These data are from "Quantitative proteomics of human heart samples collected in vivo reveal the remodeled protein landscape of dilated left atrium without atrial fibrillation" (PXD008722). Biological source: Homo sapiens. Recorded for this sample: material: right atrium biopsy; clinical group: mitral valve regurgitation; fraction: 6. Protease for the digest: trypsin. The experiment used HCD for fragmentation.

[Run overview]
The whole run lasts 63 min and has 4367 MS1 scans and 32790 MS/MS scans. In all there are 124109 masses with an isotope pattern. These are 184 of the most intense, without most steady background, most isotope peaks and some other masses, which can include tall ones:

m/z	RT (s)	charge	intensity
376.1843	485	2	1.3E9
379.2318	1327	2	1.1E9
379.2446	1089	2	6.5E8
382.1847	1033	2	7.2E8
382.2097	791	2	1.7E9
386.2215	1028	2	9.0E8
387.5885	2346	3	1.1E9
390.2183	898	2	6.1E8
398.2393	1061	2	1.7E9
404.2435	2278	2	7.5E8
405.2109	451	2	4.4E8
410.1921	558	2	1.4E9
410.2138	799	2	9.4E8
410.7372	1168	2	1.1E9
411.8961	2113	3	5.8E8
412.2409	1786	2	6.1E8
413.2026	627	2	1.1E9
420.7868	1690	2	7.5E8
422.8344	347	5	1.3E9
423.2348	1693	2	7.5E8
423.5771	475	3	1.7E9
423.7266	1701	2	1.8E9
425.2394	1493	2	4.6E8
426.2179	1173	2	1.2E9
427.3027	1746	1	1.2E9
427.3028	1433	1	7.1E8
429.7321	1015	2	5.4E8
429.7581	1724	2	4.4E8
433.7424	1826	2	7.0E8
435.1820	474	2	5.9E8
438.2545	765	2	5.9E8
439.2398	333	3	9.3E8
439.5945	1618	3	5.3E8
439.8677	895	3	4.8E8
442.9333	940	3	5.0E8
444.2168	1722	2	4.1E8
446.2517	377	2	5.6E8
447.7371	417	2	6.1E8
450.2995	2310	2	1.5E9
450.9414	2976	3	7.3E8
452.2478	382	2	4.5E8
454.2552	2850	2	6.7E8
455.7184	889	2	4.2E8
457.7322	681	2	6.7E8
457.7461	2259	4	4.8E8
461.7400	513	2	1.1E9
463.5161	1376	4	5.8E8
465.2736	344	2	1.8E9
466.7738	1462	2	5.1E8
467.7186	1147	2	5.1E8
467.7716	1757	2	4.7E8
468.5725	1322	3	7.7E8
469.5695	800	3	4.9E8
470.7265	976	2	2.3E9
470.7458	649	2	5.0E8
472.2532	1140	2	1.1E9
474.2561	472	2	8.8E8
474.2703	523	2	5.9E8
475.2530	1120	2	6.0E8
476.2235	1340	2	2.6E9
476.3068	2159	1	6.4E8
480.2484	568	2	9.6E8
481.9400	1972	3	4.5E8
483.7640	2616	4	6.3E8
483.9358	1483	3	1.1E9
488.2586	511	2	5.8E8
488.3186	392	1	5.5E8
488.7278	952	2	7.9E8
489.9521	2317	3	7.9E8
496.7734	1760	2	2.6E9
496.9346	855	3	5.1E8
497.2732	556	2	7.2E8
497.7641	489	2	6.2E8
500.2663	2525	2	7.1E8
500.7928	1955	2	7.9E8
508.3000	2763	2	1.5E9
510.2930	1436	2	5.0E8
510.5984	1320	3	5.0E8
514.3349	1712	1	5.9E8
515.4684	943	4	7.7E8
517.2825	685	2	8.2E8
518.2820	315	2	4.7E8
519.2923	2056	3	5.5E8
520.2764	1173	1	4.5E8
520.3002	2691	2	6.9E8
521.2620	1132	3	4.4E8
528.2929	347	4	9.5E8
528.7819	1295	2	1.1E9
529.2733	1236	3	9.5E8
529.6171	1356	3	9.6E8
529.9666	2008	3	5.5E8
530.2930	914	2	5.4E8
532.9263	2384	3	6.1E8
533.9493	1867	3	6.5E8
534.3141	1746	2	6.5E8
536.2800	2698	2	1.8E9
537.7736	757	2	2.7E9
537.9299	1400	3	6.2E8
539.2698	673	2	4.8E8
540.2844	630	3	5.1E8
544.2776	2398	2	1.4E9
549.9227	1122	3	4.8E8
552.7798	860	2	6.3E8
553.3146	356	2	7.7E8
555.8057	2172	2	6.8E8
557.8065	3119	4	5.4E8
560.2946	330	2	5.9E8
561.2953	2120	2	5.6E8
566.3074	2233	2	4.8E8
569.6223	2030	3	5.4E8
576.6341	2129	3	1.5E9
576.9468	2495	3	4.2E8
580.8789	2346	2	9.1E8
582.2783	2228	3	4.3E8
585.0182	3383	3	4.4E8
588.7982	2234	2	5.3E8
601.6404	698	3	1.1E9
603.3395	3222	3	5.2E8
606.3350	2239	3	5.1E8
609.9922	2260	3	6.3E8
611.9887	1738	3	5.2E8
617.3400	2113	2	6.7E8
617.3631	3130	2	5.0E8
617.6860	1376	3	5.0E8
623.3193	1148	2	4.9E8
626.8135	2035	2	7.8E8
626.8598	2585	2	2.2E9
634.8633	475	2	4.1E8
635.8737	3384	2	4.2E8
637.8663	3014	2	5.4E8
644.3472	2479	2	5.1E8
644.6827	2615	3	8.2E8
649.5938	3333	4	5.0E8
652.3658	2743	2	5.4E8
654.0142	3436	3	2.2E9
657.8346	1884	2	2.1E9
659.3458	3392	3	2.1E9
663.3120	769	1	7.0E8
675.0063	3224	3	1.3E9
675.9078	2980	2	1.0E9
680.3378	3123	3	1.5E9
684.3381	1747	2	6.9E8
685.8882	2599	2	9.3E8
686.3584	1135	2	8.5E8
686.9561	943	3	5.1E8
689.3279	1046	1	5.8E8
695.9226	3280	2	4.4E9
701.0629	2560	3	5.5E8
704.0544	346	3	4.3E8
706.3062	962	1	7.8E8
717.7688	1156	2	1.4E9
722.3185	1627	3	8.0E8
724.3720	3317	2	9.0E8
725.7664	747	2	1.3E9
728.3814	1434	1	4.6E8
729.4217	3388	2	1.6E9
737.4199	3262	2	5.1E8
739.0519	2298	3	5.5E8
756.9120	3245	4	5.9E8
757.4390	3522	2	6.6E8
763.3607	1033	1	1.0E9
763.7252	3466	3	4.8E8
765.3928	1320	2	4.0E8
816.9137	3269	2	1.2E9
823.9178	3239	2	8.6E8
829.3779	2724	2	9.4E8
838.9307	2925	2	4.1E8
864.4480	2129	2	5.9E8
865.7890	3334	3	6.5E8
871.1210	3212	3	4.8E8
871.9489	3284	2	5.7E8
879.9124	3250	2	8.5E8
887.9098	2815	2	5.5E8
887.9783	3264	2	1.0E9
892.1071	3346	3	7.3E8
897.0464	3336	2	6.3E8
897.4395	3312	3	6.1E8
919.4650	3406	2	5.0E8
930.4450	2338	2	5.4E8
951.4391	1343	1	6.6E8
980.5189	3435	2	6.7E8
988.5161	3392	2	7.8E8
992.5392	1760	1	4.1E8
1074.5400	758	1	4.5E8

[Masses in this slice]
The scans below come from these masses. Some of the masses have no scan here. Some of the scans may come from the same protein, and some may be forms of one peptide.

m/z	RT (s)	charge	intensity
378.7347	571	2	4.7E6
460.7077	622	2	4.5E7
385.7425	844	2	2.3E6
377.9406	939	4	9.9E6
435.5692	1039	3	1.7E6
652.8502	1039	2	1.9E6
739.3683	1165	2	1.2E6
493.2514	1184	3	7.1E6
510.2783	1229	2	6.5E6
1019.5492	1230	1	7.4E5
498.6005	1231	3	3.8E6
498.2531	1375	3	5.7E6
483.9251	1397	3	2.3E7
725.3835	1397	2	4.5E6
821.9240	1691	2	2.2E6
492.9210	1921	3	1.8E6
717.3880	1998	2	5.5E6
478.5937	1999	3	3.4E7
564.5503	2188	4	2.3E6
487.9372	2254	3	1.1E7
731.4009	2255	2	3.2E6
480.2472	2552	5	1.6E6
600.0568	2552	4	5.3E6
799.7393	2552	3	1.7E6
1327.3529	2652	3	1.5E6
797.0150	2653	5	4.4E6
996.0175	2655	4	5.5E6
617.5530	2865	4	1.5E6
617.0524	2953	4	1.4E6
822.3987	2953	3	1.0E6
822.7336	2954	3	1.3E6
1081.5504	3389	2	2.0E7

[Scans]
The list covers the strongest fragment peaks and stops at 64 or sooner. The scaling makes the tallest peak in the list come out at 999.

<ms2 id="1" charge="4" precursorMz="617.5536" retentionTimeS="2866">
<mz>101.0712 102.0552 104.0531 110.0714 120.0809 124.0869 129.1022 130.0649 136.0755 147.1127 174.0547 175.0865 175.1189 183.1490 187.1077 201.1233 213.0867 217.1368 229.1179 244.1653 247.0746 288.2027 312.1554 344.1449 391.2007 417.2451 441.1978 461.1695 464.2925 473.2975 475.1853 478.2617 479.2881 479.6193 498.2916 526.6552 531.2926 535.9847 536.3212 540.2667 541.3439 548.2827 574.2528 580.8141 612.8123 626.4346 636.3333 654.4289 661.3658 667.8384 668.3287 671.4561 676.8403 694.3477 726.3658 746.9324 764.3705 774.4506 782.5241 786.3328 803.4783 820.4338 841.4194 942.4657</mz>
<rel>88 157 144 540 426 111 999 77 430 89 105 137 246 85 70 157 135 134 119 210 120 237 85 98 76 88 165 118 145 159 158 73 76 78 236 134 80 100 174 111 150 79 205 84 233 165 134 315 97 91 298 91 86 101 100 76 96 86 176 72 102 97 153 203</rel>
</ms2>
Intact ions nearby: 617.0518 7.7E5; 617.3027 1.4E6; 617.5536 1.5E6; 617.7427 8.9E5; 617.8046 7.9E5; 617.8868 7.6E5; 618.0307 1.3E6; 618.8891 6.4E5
Explained peaks:
y1: 147.1127
y2: 244.1653
y3: 391.2007
y7++: 478.2617
y10++: 612.8123
y11++: 676.8403
b2: 247.0746
b4: 475.1853
b5: 574.2528
b7: 786.3328
y1-H2O: 129.1022
y10-CH4SO++: 580.8141
y11-H2O++: 667.8384
y11-NH3++: 668.3287
int. DVP: 312.1554
int. DID: 344.1449
int. PDVE: 441.1978
int. PDVEV: 540.2667
Imm-Q: 101.0712
Imm-E: 102.0552
Imm-M: 104.0531
Imm-H: 110.0714
Ranking: {"MDIDVPDVEVQGPDWHLKM(+15.99)PK as its M+2 isotope": "98%"}
Protein: Neuroblast differentiation-associated protein AHNAK (AHNAK, Q09666)

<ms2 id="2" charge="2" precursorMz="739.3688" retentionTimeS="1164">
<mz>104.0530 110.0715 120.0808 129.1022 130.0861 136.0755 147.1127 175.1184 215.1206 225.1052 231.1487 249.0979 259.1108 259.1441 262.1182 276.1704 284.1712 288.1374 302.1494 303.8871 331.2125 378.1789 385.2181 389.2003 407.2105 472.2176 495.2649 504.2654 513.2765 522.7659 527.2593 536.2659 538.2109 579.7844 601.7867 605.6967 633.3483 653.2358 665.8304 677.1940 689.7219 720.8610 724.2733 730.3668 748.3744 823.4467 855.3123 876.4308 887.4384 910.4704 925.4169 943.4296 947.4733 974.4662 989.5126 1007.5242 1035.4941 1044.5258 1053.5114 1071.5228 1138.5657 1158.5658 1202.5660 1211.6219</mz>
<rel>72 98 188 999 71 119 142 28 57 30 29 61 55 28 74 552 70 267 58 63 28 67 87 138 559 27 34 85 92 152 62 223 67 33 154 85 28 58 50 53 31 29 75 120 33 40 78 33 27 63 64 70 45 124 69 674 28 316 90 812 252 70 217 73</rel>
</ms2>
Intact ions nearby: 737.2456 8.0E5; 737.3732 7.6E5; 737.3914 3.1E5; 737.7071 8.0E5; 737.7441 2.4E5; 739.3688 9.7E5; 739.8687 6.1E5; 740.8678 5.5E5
Explained peaks:
y1: 147.1127
y2: 284.1712
y3: 385.2181
y4: 513.2765
y7: 887.4384
y8: 974.4662
y9: 1071.5228
y9++: 536.2659
y10: 1202.5660
y10++: 601.7867
y11++: 665.8304
b2: 276.1704
b3: 407.2105
b4: 504.2654
y1-H2O: 129.1022
y1-NH3: 130.0861
y4-H2O: 495.2649
y8-CH4SO: 910.4704
y9-CH4SO: 1007.5242
y9-H2O: 1053.5114
y9-H2O++: 527.2593
y10-CH4SO: 1138.5657
b2-NH3: 259.1441
b3-H2O: 389.2003
p-H2O++: 730.3668
Imm-M: 104.0530
Imm-H: 110.0715
Imm-F: 120.0808
Ranking: {"FKMPSM(+15.99)NIQTHK": "99%"}
Protein: Neuroblast differentiation-associated protein AHNAK (AHNAK, Q09666)

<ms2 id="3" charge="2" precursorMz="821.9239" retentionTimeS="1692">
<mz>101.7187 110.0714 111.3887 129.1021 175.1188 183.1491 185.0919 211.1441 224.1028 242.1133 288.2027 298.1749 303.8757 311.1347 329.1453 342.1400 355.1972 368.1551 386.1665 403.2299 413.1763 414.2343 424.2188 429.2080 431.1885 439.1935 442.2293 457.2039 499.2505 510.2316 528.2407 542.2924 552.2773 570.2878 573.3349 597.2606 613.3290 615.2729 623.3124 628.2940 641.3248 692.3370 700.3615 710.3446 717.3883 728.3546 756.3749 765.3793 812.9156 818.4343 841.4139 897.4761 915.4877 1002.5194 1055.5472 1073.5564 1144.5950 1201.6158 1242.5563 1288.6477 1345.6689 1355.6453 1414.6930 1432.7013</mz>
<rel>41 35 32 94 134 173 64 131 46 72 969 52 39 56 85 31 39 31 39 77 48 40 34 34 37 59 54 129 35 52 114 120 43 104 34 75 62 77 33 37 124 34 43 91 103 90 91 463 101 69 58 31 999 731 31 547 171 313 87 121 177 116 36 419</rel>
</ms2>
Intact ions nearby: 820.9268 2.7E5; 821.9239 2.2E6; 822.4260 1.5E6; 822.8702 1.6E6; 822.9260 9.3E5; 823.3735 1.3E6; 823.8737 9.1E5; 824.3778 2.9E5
Explained peaks:
y1: 175.1188
y2: 288.2027
y3: 403.2299
y5: 573.3349
y7: 717.3883
y8: 818.4343
y9: 915.4877
y10: 1002.5194
y11: 1073.5564
y12: 1144.5950
y13: 1201.6158
y14: 1288.6477
y15: 1345.6689
y16: 1432.7013
y17++: 765.3793
b2: 211.1441
b3: 298.1749
b4: 355.1972
b5: 442.2293
b6: 499.2505
b7: 570.2878
b8: 641.3248
b9: 728.3546
b16: 1355.6453
y7-NH3: 700.3615
y9-H2O: 897.4761
y11-H2O: 1055.5472
y16-H2O: 1414.6930
y17-H2O++: 756.3749
b5-H2O: 424.2188
b7-H2O: 552.2773
b8-H2O: 623.3124
b9-H2O: 710.3446
a2: 183.1491
a5: 414.2343
a7: 542.2924
a8: 613.3290
p-H2O++: 812.9156
int. PS: 185.0919
int. PSG-H2O: 224.1028
int. PSG: 242.1133
int. PSGS: 329.1453
int. PSGSG: 386.1665
int. PSGSGA: 457.2039
Ranking: {"LPSGSGAASPTGSAVDIR": "99%"}
Protein: Neuroblast differentiation-associated protein AHNAK (AHNAK, Q09666)

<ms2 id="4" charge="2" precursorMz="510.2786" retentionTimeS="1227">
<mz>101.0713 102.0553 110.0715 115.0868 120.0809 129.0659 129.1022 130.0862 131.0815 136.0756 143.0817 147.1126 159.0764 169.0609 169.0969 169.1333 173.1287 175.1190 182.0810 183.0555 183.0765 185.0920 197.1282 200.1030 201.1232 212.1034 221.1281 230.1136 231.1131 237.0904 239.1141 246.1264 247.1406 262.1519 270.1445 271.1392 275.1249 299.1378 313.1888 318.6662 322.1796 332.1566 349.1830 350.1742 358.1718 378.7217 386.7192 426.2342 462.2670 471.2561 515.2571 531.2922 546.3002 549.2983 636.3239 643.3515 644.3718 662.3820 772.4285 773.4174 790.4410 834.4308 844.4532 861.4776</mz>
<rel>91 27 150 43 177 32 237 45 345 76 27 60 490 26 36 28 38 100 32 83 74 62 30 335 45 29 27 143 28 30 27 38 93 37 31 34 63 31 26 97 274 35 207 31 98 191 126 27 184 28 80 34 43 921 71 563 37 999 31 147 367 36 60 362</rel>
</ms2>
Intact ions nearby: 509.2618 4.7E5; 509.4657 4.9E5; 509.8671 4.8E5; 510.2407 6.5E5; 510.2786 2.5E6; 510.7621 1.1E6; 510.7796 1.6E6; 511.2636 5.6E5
Explained peaks:
y1: 175.1190
y2: 262.1519
y3: 349.1830
y4: 462.2670
y5: 549.2983
y6: 662.3820
y7: 790.4410
y8: 861.4776
b2: 159.0764
b3: 230.1136
b4: 358.1718
b5: 471.2561
y3-NH3: 332.1566
y5-H2O: 531.2922
y6-H2O: 644.3718
y7-H2O: 772.4285
y7-NH3: 773.4174
y7-H2O++: 386.7192
y8-NH3: 844.4532
b3-H2O: 212.1034
a2: 131.0815
int. AA-CO: 115.0868
int. AA: 143.0817
int. LS-CO: 173.1287
int. AQ: 200.1030
int. LS: 201.1232
int. AAQ: 271.1392
int. AQL: 313.1888
Imm-Q: 101.0713
Ranking: {"SAAQLSLSSR": "99%"}
Protein: Prostaglandin E synthase 2 (PTGES2, Q9H7Z7)

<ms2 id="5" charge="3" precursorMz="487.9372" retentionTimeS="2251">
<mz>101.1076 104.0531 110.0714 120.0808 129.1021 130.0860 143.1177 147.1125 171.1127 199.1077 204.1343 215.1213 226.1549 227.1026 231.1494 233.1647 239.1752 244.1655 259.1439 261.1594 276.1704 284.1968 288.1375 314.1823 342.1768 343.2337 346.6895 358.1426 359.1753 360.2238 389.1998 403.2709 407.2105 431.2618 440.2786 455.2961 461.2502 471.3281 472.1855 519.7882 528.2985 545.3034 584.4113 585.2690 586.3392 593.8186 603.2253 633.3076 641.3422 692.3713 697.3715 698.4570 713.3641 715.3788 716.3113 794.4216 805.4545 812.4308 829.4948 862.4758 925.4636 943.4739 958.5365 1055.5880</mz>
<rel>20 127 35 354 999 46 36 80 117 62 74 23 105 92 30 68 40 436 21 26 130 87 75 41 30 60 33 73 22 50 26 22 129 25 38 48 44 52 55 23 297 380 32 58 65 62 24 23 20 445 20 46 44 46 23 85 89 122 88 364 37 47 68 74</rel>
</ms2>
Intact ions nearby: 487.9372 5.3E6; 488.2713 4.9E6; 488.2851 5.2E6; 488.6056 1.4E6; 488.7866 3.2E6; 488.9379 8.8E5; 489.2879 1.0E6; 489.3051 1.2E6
Explained peaks:
y1: 147.1125
y2: 244.1655
y3: 343.2337
y4: 471.3281
y5: 584.4113
y6: 698.4570
y7: 829.4948
y8: 958.5365
y9: 1055.5880
y9++: 528.2985
y10++: 593.8186
b2: 276.1704
b3: 407.2105
b5: 633.3076
y1-H2O: 129.1021
y1-NH3: 130.0860
y2-H2O: 226.1549
y5-NH3++: 284.1968
y9-NH3++: 519.7882
b2-NH3: 259.1439
b3-H2O: 389.1998
int. MPE: 358.1426
int. MNI: 359.1753
int. NIKV: 455.2961
int. PEMN: 472.1855
int. PEMNI: 585.2690
int. PEMNIK: 713.3641
Imm-K: 101.1076
Imm-M: 104.0531
Imm-F: 120.0808
Ranking: {"FKMPEMNIKVPK": "99%"}
Protein: Neuroblast differentiation-associated protein AHNAK (AHNAK, Q09666)

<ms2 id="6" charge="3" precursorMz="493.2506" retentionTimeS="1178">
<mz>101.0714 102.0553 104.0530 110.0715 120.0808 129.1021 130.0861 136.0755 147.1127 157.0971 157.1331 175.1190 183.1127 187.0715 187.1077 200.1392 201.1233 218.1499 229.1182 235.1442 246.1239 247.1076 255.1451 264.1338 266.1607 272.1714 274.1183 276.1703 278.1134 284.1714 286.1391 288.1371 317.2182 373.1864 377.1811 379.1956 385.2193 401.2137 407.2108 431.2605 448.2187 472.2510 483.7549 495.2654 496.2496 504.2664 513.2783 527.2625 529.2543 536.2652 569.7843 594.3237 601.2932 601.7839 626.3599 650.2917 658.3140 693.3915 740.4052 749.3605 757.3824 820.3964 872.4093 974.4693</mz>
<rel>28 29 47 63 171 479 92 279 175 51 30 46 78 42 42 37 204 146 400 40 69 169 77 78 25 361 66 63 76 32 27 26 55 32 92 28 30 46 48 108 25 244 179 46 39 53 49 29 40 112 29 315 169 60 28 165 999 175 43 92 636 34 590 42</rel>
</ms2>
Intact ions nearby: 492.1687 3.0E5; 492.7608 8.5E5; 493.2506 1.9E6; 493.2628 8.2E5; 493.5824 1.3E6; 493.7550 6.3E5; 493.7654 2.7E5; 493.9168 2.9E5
The same neutral mass as scan 2, in a different charge state and at about the same time. Recurring here: that scan's b4, y1, y2, y3, y4, y8, y9++ and y10++.
Explained peaks:
y1: 147.1127
y2: 284.1714
y3: 385.2193
y4: 513.2783
y5: 626.3599
y6: 740.4052
y8: 974.4693
y9++: 536.2652
y10++: 601.7839
b2: 276.1703
b3: 407.2108
b4: 504.2664
y1-H2O: 129.1021
y1-NH3: 130.0861
y2-H2O: 266.1607
y4-H2O: 495.2654
y4-NH3: 496.2496
y9-H2O++: 527.2625
y10-CH4SO++: 569.7843
Imm-Q: 101.0714
Imm-M: 104.0530
Imm-H: 110.0715
Imm-F: 120.0808
Ranking: {"FKMPSM(+15.99)NIQTHK": "90%"}
Protein: Neuroblast differentiation-associated protein AHNAK (AHNAK, Q09666)
Likely co-fragmented peptide: QYVYNVAK [z=2] - y2 218.1499, y3 317.2182, y4 431.2605, y5 594.3237, y6 693.3915

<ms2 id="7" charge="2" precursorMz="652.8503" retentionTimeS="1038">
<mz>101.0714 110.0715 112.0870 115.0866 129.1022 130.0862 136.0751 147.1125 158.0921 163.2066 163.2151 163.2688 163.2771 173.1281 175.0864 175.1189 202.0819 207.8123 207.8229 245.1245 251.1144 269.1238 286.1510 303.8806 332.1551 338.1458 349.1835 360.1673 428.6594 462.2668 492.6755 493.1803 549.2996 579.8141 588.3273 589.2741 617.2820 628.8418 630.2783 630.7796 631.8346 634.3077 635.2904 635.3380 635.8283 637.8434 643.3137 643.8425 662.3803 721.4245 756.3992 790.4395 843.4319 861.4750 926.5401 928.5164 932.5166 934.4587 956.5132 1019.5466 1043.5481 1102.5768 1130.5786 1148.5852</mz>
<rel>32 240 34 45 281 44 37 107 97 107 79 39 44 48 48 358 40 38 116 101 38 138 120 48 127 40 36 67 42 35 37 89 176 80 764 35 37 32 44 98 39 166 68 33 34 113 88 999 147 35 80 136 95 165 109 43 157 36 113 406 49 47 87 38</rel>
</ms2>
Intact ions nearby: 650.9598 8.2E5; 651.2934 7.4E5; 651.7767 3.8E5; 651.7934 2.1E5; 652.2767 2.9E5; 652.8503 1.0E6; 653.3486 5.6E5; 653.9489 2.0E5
Against scan 4, the neutral mass is about 285.14 Da heavier. Shared peaks include that scan's y1, y3, y4, y5, y6, y7 and y8. Moved by the same mass: scan 4's b4 to 643.3137 (b6 here), b5 to 756.3992 (b7 here).
Explained peaks:
y1: 175.1189
y3: 349.1835
y4: 462.2668
y5: 549.2996
y6: 662.3803
y7: 790.4395
y8: 861.4750
y9: 932.5166
y10: 1019.5466
y11++: 588.3273
b2: 286.1510
b6: 643.3137
b7: 756.3992
b8: 843.4319
b9: 956.5132
b10: 1043.5481
b11: 1130.5786
y1-NH3: 158.0921
y2-NH3: 245.1245
y3-NH3: 332.1551
y11-NH3++: 579.8141
b2-NH3: 269.1238
a9: 928.5164
a11: 1102.5768
p-H2O++: 643.8425
Imm-Q: 101.0714
Imm-R-NH3: 112.0870
Ranking: {"ERSAAQLSLSSR": "99%"}
Protein: Prostaglandin E synthase 2 (PTGES2, Q9H7Z7)

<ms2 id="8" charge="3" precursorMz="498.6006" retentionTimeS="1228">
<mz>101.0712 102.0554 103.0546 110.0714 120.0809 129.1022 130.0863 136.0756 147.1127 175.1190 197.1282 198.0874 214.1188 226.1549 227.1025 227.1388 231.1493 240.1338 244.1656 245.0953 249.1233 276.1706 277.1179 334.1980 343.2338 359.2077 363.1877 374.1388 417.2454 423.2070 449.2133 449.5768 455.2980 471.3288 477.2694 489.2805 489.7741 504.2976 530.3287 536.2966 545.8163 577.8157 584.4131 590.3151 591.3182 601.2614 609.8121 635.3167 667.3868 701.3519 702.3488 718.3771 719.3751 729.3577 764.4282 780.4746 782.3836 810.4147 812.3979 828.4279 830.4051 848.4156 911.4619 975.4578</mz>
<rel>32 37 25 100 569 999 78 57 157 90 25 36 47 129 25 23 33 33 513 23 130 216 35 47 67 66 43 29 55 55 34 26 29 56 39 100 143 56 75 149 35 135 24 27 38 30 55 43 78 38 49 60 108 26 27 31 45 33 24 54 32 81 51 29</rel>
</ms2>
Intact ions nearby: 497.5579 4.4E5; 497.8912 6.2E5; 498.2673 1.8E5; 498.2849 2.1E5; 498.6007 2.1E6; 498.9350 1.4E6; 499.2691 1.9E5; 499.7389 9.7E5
Compared with scan 5, the neutral mass is about 31.99 Da heavier. Shared peaks include that scan's b2, y1, y2, y3, y4 and y5. Moved by the same mass, divided by the ion's charge: scan 5's y10++ to 609.8121.
Explained peaks:
y1: 147.1127
y2: 244.1656
y3: 343.2338
y4: 471.3288
y5: 584.4131
y9++: 536.2966
y10++: 609.8121
y11+++: 449.5768
b2: 276.1706
b3: 423.2070
y1-H2O: 129.1022
y1-NH3: 130.0863
y2-H2O: 226.1549
y2-NH3: 227.1388
y9-CH4SO++: 504.2976
y10-CH4SO++: 577.8157
b3-CH4SO: 359.2077
p-CH4SO+++: 477.2694
int. M(+15.99)PE: 374.1388
int. NIKV: 455.2980
int. PEM(+15.99)NI: 601.2614
int. PEM(+15.99)NIK: 729.3577
Imm-E: 102.0554
Imm-F: 120.0809
Ranking: {"FKM(+15.99)PEM(+15.99)NIKVPK": "99%"}
Protein: Neuroblast differentiation-associated protein AHNAK (AHNAK, Q09666)

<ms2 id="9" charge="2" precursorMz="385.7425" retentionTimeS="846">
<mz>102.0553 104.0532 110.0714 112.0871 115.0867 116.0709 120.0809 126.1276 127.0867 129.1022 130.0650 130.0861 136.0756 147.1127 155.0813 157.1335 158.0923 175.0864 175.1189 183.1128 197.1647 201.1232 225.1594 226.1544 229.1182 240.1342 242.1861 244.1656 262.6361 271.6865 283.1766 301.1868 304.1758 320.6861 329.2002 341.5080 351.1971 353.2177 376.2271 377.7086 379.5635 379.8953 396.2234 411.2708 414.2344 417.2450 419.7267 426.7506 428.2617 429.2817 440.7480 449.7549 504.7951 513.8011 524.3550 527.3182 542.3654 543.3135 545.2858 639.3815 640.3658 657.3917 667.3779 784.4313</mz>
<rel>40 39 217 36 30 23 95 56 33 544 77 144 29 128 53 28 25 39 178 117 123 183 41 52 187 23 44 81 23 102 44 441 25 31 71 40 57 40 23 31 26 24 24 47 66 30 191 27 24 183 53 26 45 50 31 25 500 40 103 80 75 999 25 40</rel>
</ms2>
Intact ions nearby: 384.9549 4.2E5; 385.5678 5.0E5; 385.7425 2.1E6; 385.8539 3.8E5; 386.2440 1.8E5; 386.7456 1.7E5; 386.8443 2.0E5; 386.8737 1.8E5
Explained peaks:
y1: 147.1127
y2: 244.1656
y3: 301.1868
y4: 429.2817
y5: 542.3654
y5++: 271.6865
y6: 657.3917
y6++: 329.2002
b2: 229.1182
b5: 527.3182
y1-H2O: 129.1022
y1-NH3: 130.0861
y2-H2O: 226.1544
y3-H2O: 283.1766
y4-H2O: 411.2708
y6-H2O: 639.3815
y6-NH3: 640.3658
y6-NH3++: 320.6861
b6-NH3++: 304.1758
a2: 201.1232
int. GP-CO: 127.0867
int. GP: 155.0813
int. LK: 242.1861
int. DLKG: 414.2344
Ranking: {"LDLKGPK": "50%", "LDIKGPK": "50%"}
Protein: Neuroblast differentiation-associated protein AHNAK (AHNAK, Q09666) (or a close relative)

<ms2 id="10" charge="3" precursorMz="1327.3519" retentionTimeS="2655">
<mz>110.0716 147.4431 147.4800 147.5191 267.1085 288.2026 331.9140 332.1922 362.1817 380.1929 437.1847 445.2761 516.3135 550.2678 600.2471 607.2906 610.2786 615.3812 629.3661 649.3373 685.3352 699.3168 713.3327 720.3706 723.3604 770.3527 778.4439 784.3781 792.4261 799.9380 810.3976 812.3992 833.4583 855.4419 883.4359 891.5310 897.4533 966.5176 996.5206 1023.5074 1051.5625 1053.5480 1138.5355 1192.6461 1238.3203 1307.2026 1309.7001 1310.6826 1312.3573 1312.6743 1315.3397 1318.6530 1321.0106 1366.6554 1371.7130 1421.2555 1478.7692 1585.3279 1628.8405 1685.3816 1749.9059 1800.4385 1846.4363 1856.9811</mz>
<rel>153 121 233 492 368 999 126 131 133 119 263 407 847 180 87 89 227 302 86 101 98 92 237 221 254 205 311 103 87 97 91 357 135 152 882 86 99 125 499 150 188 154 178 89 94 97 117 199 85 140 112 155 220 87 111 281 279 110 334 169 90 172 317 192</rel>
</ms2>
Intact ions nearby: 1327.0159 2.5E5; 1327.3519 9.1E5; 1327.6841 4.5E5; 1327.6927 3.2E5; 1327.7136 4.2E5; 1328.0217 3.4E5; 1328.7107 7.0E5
Explained peaks:
y2: 288.2026
y25++: 1192.6461
y27++: 1307.2026
y28++: 1371.7130
y29++: 1421.2555
y30++: 1478.7692
y32++: 1585.3279
y33++: 1628.8405
y34++: 1685.3816
y35++: 1749.9059
y36++: 1800.4385
y37++: 1856.9811
y37+++: 1238.3203
b2: 267.1085
b3: 380.1929
b5: 610.2786
b6: 723.3604
b6++: 362.1817
b7: 810.3976
b9: 1023.5074
b10: 1138.5355
b12: 1366.6554
b37++: 1846.4363
p-H2O+++: 1321.0106
Imm-H: 110.0716
Ranking: {"HELTEISNVDVETQSGKTVIRLPSGSGAASPTGSAVDIR as its M+1 isotope": "90%"}
Protein: Neuroblast differentiation-associated protein AHNAK (AHNAK, Q09666)

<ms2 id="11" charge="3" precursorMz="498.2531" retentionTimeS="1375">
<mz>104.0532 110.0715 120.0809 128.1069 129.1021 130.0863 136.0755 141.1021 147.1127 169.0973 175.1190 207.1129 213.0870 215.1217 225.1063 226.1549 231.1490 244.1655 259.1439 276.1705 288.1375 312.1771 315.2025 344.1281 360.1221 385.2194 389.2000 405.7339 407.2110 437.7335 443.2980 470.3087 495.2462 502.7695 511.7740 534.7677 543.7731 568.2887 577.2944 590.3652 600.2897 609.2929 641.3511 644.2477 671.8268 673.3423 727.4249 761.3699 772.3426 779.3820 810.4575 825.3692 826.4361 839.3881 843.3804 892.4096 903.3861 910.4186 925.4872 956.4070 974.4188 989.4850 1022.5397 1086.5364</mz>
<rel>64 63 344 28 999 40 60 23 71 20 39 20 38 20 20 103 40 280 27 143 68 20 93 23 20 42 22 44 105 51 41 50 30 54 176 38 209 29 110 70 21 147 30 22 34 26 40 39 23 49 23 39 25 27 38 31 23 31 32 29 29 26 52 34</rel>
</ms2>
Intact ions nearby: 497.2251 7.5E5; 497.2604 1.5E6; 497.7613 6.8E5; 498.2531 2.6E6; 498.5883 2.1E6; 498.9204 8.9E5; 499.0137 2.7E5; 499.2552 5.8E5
Explained peaks:
y1: 147.1127
y2: 244.1655
y3: 315.2025
y4: 443.2980
y5: 590.3652
y6: 727.4249
y7++: 437.7335
y8: 989.4850
y8++: 495.2462
y9: 1086.5364
y9++: 543.7731
y10++: 609.2929
y11++: 673.3423
b2: 276.1705
b3: 407.2110
b7: 903.3861
y1-H2O: 129.1021
y1-NH3: 130.0863
y2-H2O: 226.1549
y7-CH4SO: 810.4575
y7-CH4SO++: 405.7339
y8-CH4SO: 925.4872
y9-CH4SO: 1022.5397
y9-CH4SO++: 511.7740
y9-H2O++: 534.7677
y10-CH4SO++: 577.2944
y10-H2O++: 600.2897
b2-NH3: 259.1439
b3-H2O: 389.2000
b7-CH4SO: 839.3881
int. AP-CO: 141.1021
int. AP: 169.0973
int. PD: 213.0870
int. MPD: 344.1281
int. PDM(+15.99): 360.1221
int. PDM(+15.99)HF: 644.2477
int. PDM(+15.99)HFK: 772.3426
Imm-M: 104.0532
Imm-H: 110.0715
Imm-F: 120.0809
Ranking: {"FKMPDM(+15.99)HFKAPK": "99%"}
Protein: Neuroblast differentiation-associated protein AHNAK (AHNAK, Q09666)

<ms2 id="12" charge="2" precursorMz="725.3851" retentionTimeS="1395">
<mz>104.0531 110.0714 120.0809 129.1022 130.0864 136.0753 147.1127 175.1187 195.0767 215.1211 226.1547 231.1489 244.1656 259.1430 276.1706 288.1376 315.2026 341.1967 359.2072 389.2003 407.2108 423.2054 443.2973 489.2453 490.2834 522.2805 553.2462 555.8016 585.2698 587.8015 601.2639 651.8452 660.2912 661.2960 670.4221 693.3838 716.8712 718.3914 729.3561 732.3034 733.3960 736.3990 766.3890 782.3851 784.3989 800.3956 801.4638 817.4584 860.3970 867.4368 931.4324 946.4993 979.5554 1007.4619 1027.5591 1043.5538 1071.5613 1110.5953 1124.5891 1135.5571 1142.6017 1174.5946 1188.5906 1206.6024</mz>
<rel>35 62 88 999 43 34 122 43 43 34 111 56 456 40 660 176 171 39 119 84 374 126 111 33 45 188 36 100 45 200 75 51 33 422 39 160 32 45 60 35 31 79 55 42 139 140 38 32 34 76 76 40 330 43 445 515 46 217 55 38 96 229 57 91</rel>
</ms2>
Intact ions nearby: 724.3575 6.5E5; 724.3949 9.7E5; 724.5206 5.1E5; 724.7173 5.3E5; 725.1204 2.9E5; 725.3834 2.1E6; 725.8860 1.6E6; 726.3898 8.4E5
Explained peaks:
y1: 147.1127
y2: 244.1656
y3: 315.2026
y4: 443.2973
y6: 670.4221
y7: 817.4584
y8: 946.4993
y9: 1043.5538
y9++: 522.2805
y10: 1174.5946
y10++: 587.8015
y11++: 651.8452
b2: 276.1706
b3: 407.2108
b8: 1007.4619
b9: 1135.5571
b10: 1206.6024
y1-H2O: 129.1022
y1-NH3: 130.0864
y2-H2O: 226.1547
y9-CH4SO: 979.5554
y9-CH4SO++: 490.2834
y10-CH4SO: 1110.5953
y10-CH4SO++: 555.8016
b2-NH3: 259.1430
b3-H2O: 389.2003
b9-CH4SO: 1071.5613
b10-CH4SO: 1142.6017
b10-H2O: 1188.5906
p-CH4SO++: 693.3838
p-NH3++: 716.8712
int. PEM(+15.99)NI: 601.2639
int. PEM(+15.99)NIK: 729.3561
Imm-M: 104.0531
Imm-F: 120.0809
Ranking: {"FKMPEM(+15.99)NIKAPK": "99%"}
Protein: Neuroblast differentiation-associated protein AHNAK (AHNAK, Q09666)

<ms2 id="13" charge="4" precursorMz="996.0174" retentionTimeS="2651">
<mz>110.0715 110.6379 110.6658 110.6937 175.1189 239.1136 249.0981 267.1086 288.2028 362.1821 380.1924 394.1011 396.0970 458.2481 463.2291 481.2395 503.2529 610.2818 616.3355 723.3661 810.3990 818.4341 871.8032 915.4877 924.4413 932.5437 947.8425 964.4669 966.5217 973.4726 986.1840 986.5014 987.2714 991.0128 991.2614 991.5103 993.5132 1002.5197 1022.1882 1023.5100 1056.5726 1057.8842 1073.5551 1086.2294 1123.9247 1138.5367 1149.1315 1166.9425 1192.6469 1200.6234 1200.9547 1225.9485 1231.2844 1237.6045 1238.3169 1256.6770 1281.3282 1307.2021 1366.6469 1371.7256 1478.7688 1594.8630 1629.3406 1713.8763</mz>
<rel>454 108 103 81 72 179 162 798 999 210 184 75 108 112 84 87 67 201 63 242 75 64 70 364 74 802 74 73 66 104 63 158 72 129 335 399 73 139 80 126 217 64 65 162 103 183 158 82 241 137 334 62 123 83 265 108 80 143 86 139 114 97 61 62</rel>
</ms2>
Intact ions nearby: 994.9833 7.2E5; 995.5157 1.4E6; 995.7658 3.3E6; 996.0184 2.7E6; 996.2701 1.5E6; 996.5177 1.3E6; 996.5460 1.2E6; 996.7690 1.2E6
Explained peaks:
y1: 175.1189
y2: 288.2028
y8: 818.4341
y9: 915.4877
y9++: 458.2481
y10: 1002.5197
y11: 1073.5551
y22++: 1056.5726
y24++: 1149.1315
y25++: 1192.6469
y26++: 1256.6770
y27++: 1307.2021
y27+++: 871.8032
y28++: 1371.7256
y29+++: 947.8425
y30++: 1478.7688
y30+++: 986.1840
y33+++: 1086.2294
y34+++: 1123.9247
y35+++: 1166.9425
y36+++: 1200.6234
y37+++: 1238.3169
y38+++: 1281.3282
b2: 267.1086
b3: 380.1924
b4: 481.2395
b5: 610.2818
b6: 723.3661
b7: 810.3990
b8: 924.4413
b9: 1023.5100
b10: 1138.5367
b11: 1237.6045
b12: 1366.6469
b30+++: 1022.1882
b37+++: 1231.2844
b2-H2O: 249.0981
b4-H2O: 463.2291
b9-H2O++: 503.2529
a2: 239.1136
p-H2O++++: 991.0128
p-NH3++++: 991.2614
Imm-H: 110.0715
p-NH3++++ M+1: 991.5103
y36+++ M+1: 1200.9547
Ranking: {"HELTEISNVDVETQSGKTVIRLPSGSGAASPTGSAVDIR as its M+2 isotope": "99%"}
Protein: Neuroblast differentiation-associated protein AHNAK (AHNAK, Q09666)

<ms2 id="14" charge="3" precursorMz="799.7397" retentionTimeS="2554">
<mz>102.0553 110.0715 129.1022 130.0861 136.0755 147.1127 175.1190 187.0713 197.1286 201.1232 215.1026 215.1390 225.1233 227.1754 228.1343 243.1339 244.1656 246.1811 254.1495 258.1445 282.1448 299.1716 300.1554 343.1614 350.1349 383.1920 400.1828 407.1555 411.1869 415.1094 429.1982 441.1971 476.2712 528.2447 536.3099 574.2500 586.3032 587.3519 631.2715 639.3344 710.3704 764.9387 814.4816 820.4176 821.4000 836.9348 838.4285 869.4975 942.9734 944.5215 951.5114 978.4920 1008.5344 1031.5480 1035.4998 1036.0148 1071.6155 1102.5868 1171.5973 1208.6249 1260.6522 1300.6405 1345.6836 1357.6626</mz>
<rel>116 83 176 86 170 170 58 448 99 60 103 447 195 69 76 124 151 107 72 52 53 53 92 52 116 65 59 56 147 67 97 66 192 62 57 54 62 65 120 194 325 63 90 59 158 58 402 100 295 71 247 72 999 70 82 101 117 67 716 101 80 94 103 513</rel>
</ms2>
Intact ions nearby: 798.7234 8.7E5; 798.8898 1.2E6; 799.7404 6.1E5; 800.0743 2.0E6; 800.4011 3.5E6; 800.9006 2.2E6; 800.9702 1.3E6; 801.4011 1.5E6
Explained peaks:
y1: 147.1127
y2: 244.1656
y10: 1208.6249
y11: 1345.6836
y14++: 836.9348
y16++: 942.9734
y17++: 978.4920
b2: 215.1026
y1-H2O: 129.1022
y1-NH3: 130.0861
int. INA: 299.1716
int. DIN: 343.1614
int. APDV: 383.1920
int. PDVE: 441.1971
Imm-E: 102.0553
Imm-H: 110.0715
Ranking: {"VDINAPDVEVHGPDWHLKMPK": "90%"}
Protein: Neuroblast differentiation-associated protein AHNAK (AHNAK, Q09666)
Likely co-fragmented peptide: ELGEYGLQAYTEVK [z=2] - b2 243.1339, y2 246.1811, b3 300.1554, b4 429.1982, y4 476.2712, y5 639.3344, y6 710.3704, y7 838.4285, y8 951.5114, y9 1008.5344, y10 1171.5973, y11 1300.6405, y12 1357.6626

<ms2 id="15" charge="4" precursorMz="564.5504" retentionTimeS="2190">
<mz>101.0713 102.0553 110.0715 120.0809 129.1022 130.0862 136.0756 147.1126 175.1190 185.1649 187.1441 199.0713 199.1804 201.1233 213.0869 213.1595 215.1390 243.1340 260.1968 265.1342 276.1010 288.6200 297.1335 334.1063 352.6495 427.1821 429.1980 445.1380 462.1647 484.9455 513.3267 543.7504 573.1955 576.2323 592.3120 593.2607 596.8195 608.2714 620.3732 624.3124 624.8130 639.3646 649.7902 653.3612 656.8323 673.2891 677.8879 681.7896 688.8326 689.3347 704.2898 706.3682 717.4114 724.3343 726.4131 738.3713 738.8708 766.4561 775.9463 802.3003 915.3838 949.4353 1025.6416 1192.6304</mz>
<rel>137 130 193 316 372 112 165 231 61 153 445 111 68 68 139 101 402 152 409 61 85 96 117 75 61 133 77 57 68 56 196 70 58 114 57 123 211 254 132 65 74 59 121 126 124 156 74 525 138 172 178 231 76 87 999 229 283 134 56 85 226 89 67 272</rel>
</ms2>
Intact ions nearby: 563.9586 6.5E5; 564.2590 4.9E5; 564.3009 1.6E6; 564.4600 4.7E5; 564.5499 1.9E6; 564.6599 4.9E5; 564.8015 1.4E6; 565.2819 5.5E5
Explained peaks:
y1: 147.1126
y2: 260.1968
y9: 1025.6416
y9++: 513.3267
y11++: 620.3732
y12++: 677.8879
y13++: 726.4131
y14++: 775.9463
b2: 243.1340
b4: 429.1980
b5: 576.2323
b6: 704.2898
y1-H2O: 129.1022
y1-NH3: 130.0862
y13-H2O++: 717.4114
a2: 215.1390
int. GEM(+15.99): 334.1063
int. PDVD: 427.1821
int. GEM(+15.99)Q: 462.1647
Imm-Q: 101.0713
Imm-E: 102.0553
Ranking: {"IEGEM(+15.99)QVPDVDIRGPKVDIK as its M+1 isotope": "99%"}
Protein: Neuroblast differentiation-associated protein AHNAK (AHNAK, Q09666)

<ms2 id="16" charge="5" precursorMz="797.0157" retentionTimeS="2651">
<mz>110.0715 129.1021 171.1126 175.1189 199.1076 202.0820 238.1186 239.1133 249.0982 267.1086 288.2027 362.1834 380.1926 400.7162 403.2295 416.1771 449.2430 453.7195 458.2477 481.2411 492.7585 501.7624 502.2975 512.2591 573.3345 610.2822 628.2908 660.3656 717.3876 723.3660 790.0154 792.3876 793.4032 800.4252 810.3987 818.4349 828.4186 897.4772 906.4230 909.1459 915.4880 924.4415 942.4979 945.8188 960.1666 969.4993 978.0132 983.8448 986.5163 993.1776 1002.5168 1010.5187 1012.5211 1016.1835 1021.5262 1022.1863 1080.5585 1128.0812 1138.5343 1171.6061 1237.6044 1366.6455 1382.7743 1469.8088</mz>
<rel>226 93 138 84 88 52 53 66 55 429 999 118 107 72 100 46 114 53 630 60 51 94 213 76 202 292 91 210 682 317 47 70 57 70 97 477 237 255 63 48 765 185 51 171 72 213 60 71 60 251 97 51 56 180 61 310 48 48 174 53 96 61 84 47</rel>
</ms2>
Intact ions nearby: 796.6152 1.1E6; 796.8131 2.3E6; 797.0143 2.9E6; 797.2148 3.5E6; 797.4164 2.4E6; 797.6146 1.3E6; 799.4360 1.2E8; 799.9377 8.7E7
Explained peaks:
y1: 175.1189
y2: 288.2027
y3: 403.2295
y4: 502.2975
y5: 573.3345
y6: 660.3656
y7: 717.3876
y8: 818.4349
y9: 915.4880
y9++: 458.2477
y10: 1002.5168
y10++: 501.7624
b2: 267.1086
b3: 380.1926
b4: 481.2411
b5: 610.2822
b6: 723.3660
b6++: 362.1834
b7: 810.3987
b8: 924.4415
b9++: 512.2591
b10: 1138.5343
b11: 1237.6044
b12: 1366.6455
b27+++: 945.8188
b28+++: 969.4993
b29+++: 993.1776
b30+++: 1022.1863
y8-H2O: 800.4252
y8-H2O++: 400.7162
y9-H2O: 897.4772
y9-H2O++: 449.2430
y10-H2O++: 492.7585
b2-H2O: 249.0982
b7-H2O: 792.3876
b8-H2O: 906.4230
b8-H2O++: 453.7195
a2: 239.1133
int. AV: 171.1126
int. PT: 199.1076
int. SN: 202.0820
int. SNVD: 416.1771
Imm-H: 110.0715
Ranking: {"HELTEISNVDVETQSGKTVIRLPSGSGAASPTGSAVDIR as its M+2 isotope": "99%"}
Protein: Neuroblast differentiation-associated protein AHNAK (AHNAK, Q09666)

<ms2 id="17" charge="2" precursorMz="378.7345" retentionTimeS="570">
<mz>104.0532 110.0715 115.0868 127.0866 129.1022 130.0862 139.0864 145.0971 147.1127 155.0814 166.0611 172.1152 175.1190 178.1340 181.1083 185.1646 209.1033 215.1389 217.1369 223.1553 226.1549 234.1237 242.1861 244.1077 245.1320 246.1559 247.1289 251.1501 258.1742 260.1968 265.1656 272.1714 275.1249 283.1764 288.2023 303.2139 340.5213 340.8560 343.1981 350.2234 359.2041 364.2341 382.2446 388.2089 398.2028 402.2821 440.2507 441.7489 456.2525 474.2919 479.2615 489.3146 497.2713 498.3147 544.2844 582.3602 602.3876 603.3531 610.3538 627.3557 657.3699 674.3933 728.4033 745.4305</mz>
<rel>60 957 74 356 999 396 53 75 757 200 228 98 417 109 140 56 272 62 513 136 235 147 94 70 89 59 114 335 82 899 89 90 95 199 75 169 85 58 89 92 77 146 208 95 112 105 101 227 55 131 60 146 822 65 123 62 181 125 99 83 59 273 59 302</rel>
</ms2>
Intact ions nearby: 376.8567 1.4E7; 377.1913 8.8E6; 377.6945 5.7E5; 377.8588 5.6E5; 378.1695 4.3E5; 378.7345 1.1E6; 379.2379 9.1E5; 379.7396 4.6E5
Explained peaks:
y1: 147.1127
y2: 260.1968
y4: 474.2919
y5: 602.3876
y6++: 350.2234
b2: 155.0814
b3: 283.1764
b4: 382.2446
b5: 497.2713
b6: 610.3538
y1-H2O: 129.1022
y1-NH3: 130.0862
y2-H2O: 242.1861
b3-H2O: 265.1656
b4-H2O: 364.2341
b5-H2O: 479.2615
a2: 127.0866
a6: 582.3602
int. KVD: 343.1981
int. PKVD: 440.2507
Ranking: {"GPKVDIK": "99%"}
Protein: Neuroblast differentiation-associated protein AHNAK (AHNAK, Q09666)

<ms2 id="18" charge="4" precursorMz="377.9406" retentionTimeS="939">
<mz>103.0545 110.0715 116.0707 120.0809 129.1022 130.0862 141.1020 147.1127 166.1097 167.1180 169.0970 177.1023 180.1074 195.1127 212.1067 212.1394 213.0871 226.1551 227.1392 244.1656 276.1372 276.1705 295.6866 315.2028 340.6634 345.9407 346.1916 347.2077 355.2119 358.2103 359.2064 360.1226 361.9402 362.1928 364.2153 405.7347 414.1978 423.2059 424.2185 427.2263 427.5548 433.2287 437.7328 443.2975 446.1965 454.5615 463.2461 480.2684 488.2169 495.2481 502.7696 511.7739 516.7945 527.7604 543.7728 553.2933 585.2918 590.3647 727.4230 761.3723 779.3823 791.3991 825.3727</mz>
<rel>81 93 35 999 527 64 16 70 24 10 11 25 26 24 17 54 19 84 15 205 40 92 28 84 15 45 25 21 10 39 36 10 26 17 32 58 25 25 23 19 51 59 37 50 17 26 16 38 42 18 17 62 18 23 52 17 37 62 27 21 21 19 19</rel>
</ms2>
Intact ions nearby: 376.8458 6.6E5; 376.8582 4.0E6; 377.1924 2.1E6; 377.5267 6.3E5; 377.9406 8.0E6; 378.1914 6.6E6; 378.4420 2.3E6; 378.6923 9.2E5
Against scan 11, this peptide measures about 16.00 Da heavier. Recurring here: scan 11's y2, y3, y4, y5, y6, y7++, y8++ and y9++. Shifted by that mass: that scan's b3 to 423.2059.
Explained peaks:
y1: 147.1127
y2: 244.1656
y3: 315.2028
y4: 443.2975
y5: 590.3647
y5++: 295.6866
y6: 727.4230
y6++: 364.2153
y7++: 437.7328
y8++: 495.2481
y9++: 543.7728
y11+++: 454.5615
b2: 276.1705
b3: 423.2059
b3++: 212.1067
y1-H2O: 129.1022
y1-NH3: 130.0862
y2-H2O: 226.1551
y2-NH3: 227.1392
y7-CH4SO++: 405.7347
y8-CH4SO++: 463.2461
y9-CH4SO++: 511.7739
b3-CH4SO: 359.2064
p-CH4SO++++: 361.9402
int. AP-CO: 141.1020
int. AP: 169.0970
int. PD: 213.0871
int. KM(+15.99): 276.1372
int. FKA: 347.2077
int. M(+15.99)PD: 360.1226
int. KM(+15.99)PD: 488.2169
Imm-H: 110.0715
Imm-F: 120.0809
p-CH4SO++++ M+1: 362.1928
Ranking: {"FKM(+15.99)PDM(+15.99)HFKAPK": "99%"}
Protein: Neuroblast differentiation-associated protein AHNAK (AHNAK, Q09666)

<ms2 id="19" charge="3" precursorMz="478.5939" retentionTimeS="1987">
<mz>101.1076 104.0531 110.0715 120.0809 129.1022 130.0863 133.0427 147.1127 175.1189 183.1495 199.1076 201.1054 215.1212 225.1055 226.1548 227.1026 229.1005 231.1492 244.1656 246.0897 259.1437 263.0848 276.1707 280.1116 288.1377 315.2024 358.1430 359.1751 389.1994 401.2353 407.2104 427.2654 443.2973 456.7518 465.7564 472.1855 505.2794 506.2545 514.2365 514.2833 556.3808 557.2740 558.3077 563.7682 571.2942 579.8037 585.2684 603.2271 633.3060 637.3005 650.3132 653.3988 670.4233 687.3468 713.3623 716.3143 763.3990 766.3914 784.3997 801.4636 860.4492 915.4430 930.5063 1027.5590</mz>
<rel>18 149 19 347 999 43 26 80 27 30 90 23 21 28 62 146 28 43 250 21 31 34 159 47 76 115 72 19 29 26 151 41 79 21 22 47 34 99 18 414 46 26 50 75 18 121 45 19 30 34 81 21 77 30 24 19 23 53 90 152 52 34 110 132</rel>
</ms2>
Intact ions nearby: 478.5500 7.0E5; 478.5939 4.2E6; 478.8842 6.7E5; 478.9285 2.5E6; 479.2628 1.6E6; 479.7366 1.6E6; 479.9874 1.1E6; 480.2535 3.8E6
Compared with scan 12, the neutral mass is about 16.00 Da lighter. The peaks in common include that scan's b2, b3, y1, y2, y3, y4 and y6. Shifted by that mass, divided by the ion's charge: that scan's y7 to 801.4636, y8 to 930.5063, y9 to 1027.5590, y9++ to 514.2833, y10++ to 579.8037.
Explained peaks:
y1: 147.1127
y2: 244.1656
y3: 315.2024
y4: 443.2973
y5: 556.3808
y6: 670.4233
y7: 801.4636
y7++: 401.2353
y8: 930.5063
y8++: 465.7564
y9: 1027.5590
y9++: 514.2833
y10++: 579.8037
b2: 276.1707
b3: 407.2104
b5: 633.3060
y1-H2O: 129.1022
y1-NH3: 130.0863
y2-H2O: 226.1548
y6-NH3: 653.3988
y8-H2O++: 456.7518
y9-H2O++: 505.2794
y10-NH3++: 571.2942
b2-NH3: 259.1437
b3-H2O: 389.1994
int. PE-CO: 199.1076
int. MP-CO: 201.1054
int. PE: 227.1026
int. MP: 229.1005
int. MN: 246.0897
int. MPE: 358.1430
int. MNI: 359.1751
int. NIKA: 427.2654
int. PEMN: 472.1855
int. PEMNI: 585.2684
int. PEMNIK: 713.3623
Imm-K: 101.1076
Imm-M: 104.0531
Imm-F: 120.0809
Ranking: {"FKMPEMNIKAPK": "99%"}
Protein: Neuroblast differentiation-associated protein AHNAK (AHNAK, Q09666)

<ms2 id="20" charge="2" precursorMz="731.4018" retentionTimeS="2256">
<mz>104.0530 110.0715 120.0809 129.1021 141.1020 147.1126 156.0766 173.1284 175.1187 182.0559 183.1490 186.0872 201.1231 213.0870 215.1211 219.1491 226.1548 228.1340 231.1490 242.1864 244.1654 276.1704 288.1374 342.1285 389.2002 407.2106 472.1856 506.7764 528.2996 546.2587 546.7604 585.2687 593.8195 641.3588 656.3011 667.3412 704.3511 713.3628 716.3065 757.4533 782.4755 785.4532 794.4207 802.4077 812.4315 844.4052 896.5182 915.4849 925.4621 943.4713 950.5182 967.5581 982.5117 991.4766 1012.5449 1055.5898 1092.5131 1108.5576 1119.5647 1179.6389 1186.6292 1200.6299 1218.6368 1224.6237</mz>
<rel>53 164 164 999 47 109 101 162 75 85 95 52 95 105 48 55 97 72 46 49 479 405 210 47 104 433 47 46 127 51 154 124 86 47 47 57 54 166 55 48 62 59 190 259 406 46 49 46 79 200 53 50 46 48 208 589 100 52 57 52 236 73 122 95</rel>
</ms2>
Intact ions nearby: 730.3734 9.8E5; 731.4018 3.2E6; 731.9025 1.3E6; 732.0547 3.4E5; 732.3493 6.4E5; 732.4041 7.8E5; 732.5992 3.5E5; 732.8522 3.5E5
The same neutral mass as scan 5, in a different charge state and at about the same time. Recurring here: that scan's b2, b3, y1, y2, y9, y9++ and y10++.
Explained peaks:
y1: 147.1126
y2: 244.1654
y9: 1055.5898
y9++: 528.2996
y10: 1186.6292
y10++: 593.8195
b2: 276.1704
b3: 407.2106
b8: 991.4766
b9: 1119.5647
b10: 1218.6368
y1-H2O: 129.1021
y2-H2O: 226.1548
b3-H2O: 389.2002
b10-H2O: 1200.6299
int. PEMN: 472.1856
int. PEMNI: 585.2687
int. PEMNIK: 713.3628
Imm-M: 104.0530
Imm-F: 120.0809
Ranking: {"FKMPEMNIKVPK": "99%"}
Protein: Neuroblast differentiation-associated protein AHNAK (AHNAK, Q09666)

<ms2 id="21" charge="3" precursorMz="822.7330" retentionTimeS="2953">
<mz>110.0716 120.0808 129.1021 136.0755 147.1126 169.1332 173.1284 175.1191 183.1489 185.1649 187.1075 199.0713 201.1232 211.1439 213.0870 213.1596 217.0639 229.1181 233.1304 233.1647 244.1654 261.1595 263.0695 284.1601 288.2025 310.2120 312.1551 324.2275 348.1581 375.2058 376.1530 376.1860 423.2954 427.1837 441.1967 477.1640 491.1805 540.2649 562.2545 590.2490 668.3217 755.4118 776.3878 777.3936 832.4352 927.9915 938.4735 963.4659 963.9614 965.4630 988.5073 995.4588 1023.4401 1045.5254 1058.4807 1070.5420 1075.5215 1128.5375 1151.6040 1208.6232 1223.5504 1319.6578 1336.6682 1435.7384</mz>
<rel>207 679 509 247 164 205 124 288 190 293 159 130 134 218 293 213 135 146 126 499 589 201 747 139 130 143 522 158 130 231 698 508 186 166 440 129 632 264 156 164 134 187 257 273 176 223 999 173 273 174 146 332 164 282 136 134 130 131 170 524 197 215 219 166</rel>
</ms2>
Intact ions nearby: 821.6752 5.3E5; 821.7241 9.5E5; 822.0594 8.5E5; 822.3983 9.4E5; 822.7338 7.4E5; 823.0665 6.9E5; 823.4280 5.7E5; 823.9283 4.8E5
Explained peaks:
y1: 147.1126
y2: 244.1654
y3: 375.2058
y9: 1151.6040
y10: 1208.6232
y12: 1435.7384
y14++: 832.4352
y16++: 938.4735
y18++: 1045.5254
b2: 263.0695
b3: 376.1530
b4: 491.1805
b5: 590.2490
y1-H2O: 129.1021
y11-NH3: 1319.6578
b2-CH4SO: 199.0713
b3-CH4SO: 312.1551
b4-CH4SO: 427.1837
a3: 348.1581
a5: 562.2545
int. PDVE: 441.1967
int. PDVEV: 540.2649
int. PDVEVQ: 668.3217
Imm-H: 110.0716
Ranking: {"M(+15.99)DIDVPDVEVQGPDWHLKMPK as its M+1 isotope": "99%"}
Protein: Neuroblast differentiation-associated protein AHNAK (AHNAK, Q09666)

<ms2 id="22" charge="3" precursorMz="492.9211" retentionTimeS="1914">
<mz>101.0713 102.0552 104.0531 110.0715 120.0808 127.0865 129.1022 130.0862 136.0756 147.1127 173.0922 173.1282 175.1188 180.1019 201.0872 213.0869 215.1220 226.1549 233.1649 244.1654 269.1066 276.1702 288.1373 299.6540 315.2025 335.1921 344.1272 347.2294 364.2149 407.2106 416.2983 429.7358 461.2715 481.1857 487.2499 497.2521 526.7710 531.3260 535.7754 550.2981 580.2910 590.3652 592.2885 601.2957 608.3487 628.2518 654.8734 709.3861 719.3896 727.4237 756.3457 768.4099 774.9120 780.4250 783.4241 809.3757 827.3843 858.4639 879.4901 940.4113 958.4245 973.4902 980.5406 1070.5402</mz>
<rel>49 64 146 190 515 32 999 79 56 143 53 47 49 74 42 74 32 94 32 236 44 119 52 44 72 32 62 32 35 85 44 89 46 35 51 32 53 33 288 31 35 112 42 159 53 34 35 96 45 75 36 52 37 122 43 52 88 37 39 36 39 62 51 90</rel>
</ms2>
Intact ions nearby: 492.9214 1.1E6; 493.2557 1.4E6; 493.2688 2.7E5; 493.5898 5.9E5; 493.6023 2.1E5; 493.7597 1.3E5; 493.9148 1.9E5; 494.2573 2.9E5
Compared with scan 11, the neutral mass is about 16.00 Da lighter. The peaks in common include scan 11's b2, b3, y1, y2, y3, y5 and y6. Moved by the same mass, divided by the ion's charge: scan 11's y7++ to 429.7358, y8 to 973.4902, y8++ to 487.2499, y9 to 1070.5402, y9++ to 535.7754.
Explained peaks:
y1: 147.1127
y2: 244.1654
y3: 315.2025
y5: 590.3652
y6: 727.4237
y6++: 364.2149
y7: 858.4639
y7++: 429.7358
y8: 973.4902
y8++: 487.2499
y9: 1070.5402
y9++: 535.7754
y10++: 601.2957
b2: 276.1702
b3: 407.2106
y1-H2O: 129.1022
y1-NH3: 130.0862
y2-H2O: 226.1549
y9-H2O++: 526.7710
y10-H2O++: 592.2885
int. PD: 213.0869
int. MH: 269.1066
int. MPD: 344.1272
int. PDMH: 481.1857
int. PDMHF: 628.2518
int. PDMHFK: 756.3457
Imm-M: 104.0531
Imm-H: 110.0715
Imm-F: 120.0808
Ranking: {"FKMPDMHFKAPK": "99%"}
Protein: Neuroblast differentiation-associated protein AHNAK (AHNAK, Q09666)

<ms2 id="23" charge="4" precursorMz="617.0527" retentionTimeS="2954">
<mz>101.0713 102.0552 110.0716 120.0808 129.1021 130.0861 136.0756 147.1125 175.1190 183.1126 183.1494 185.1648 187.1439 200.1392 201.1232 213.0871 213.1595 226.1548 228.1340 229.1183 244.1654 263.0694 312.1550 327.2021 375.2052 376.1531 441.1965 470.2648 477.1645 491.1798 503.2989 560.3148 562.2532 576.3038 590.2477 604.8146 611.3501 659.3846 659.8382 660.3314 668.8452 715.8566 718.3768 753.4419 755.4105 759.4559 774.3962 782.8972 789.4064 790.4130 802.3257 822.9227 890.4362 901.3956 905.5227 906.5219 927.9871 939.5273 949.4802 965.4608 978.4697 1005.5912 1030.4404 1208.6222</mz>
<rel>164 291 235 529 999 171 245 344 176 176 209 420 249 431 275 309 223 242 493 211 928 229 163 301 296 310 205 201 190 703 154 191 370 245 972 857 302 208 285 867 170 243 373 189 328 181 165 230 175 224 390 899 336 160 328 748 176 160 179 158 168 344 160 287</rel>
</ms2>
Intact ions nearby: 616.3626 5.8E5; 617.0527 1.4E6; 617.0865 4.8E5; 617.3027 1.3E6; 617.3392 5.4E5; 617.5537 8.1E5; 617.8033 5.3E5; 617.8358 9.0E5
Explained peaks:
y1: 147.1125
y2: 244.1654
y3: 375.2052
y4: 503.2989
y6: 753.4419
y7: 939.5273
y7++: 470.2648
y9++: 576.3038
y10: 1208.6222
y10++: 604.8146
y11++: 668.8452
y12++: 718.3768
y13++: 782.8972
b2: 263.0694
b3: 376.1531
b4: 491.1798
b5: 590.2477
b7: 802.3257
b8: 901.3956
b9: 1030.4404
y1-H2O: 129.1021
y1-NH3: 130.0861
y2-H2O: 226.1548
y11-H2O++: 659.8382
y11-NH3++: 660.3314
b3-CH4SO: 312.1550
a5: 562.2532
int. VQ-CO: 200.1392
int. DI-CO: 201.1232
int. PD: 213.0871
int. VQ: 228.1340
int. DI: 229.1183
int. PDVE: 441.1965
Imm-Q: 101.0713
Imm-E: 102.0552
Imm-H: 110.0716
Ranking: {"M(+15.99)DIDVPDVEVQGPDWHLKMPK": "99%"}
Protein: Neuroblast differentiation-associated protein AHNAK (AHNAK, Q09666)

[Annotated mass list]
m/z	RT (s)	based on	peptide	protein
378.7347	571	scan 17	GPKVDIK	AHNAK
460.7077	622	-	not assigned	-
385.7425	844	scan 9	LDLKGPK (I or L uncertain)	AHNAK (or a close relative)
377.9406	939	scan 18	FKM(+15.99)PDM(+15.99)HFKAPK	AHNAK
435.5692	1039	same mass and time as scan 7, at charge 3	ERSAAQLSLSSR	PTGES2
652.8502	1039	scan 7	ERSAAQLSLSSR	PTGES2
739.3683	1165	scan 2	FKMPSM(+15.99)NIQTHK	AHNAK
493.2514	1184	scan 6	FKMPSM(+15.99)NIQTHK	AHNAK
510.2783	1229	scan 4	SAAQLSLSSR	PTGES2
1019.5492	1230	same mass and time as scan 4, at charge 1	SAAQLSLSSR	PTGES2
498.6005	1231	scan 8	FKM(+15.99)PEM(+15.99)NIKVPK	AHNAK
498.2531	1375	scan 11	FKMPDM(+15.99)HFKAPK	AHNAK
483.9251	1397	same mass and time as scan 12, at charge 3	FKMPEM(+15.99)NIKAPK	AHNAK
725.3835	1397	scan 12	FKMPEM(+15.99)NIKAPK	AHNAK
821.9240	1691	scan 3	LPSGSGAASPTGSAVDIR	AHNAK
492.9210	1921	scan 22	FKMPDMHFKAPK	AHNAK
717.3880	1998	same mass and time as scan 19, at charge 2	FKMPEMNIKAPK	AHNAK
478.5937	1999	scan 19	FKMPEMNIKAPK	AHNAK
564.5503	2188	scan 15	IEGEM(+15.99)QVPDVDIRGPKVDIK as its M+1 isotope	AHNAK
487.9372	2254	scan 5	FKMPEMNIKVPK	AHNAK
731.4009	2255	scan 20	FKMPEMNIKVPK	AHNAK
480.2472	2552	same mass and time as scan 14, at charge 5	VDINAPDVEVHGPDWHLKMPK	AHNAK
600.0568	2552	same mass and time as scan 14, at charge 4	VDINAPDVEVHGPDWHLKMPK	AHNAK
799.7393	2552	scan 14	VDINAPDVEVHGPDWHLKMPK	AHNAK
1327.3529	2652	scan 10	HELTEISNVDVETQSGKTVIRLPSGSGAASPTGSAVDIR as its M+1 isotope	AHNAK
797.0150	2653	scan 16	HELTEISNVDVETQSGKTVIRLPSGSGAASPTGSAVDIR as its M+2 isotope	AHNAK
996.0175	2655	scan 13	HELTEISNVDVETQSGKTVIRLPSGSGAASPTGSAVDIR as its M+2 isotope	AHNAK
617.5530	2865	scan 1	MDIDVPDVEVQGPDWHLKM(+15.99)PK as its M+2 isotope	AHNAK
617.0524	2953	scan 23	M(+15.99)DIDVPDVEVQGPDWHLKMPK	AHNAK
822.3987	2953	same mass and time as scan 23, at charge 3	M(+15.99)DIDVPDVEVQGPDWHLKMPK	AHNAK
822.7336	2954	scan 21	M(+15.99)DIDVPDVEVQGPDWHLKMPK as its M+1 isotope	AHNAK
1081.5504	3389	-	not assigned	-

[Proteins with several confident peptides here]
- Scans 1, 2, 3, 5, 6, 8, 9, 10, 11, 12, 13, 14, 15, 16, 17, 18, 19, 20, 21, 22 and 23: 11 peptides of Neuroblast differentiation-associated protein AHNAK (AHNAK, Q09666). These scans cover residues 187-225, 806-817, 859-879, 934-945, 1074-1080, 1092-1111, 1492-1512, 1567-1578 and 1910-1921 of its 5890 residues. 1 of the peptides could also come from a close relative.
- Scans 4 and 7: 2 peptides of Prostaglandin E synthase 2 (PTGES2, Q9H7Z7). These scans cover residues 88-99 of its 377 residues.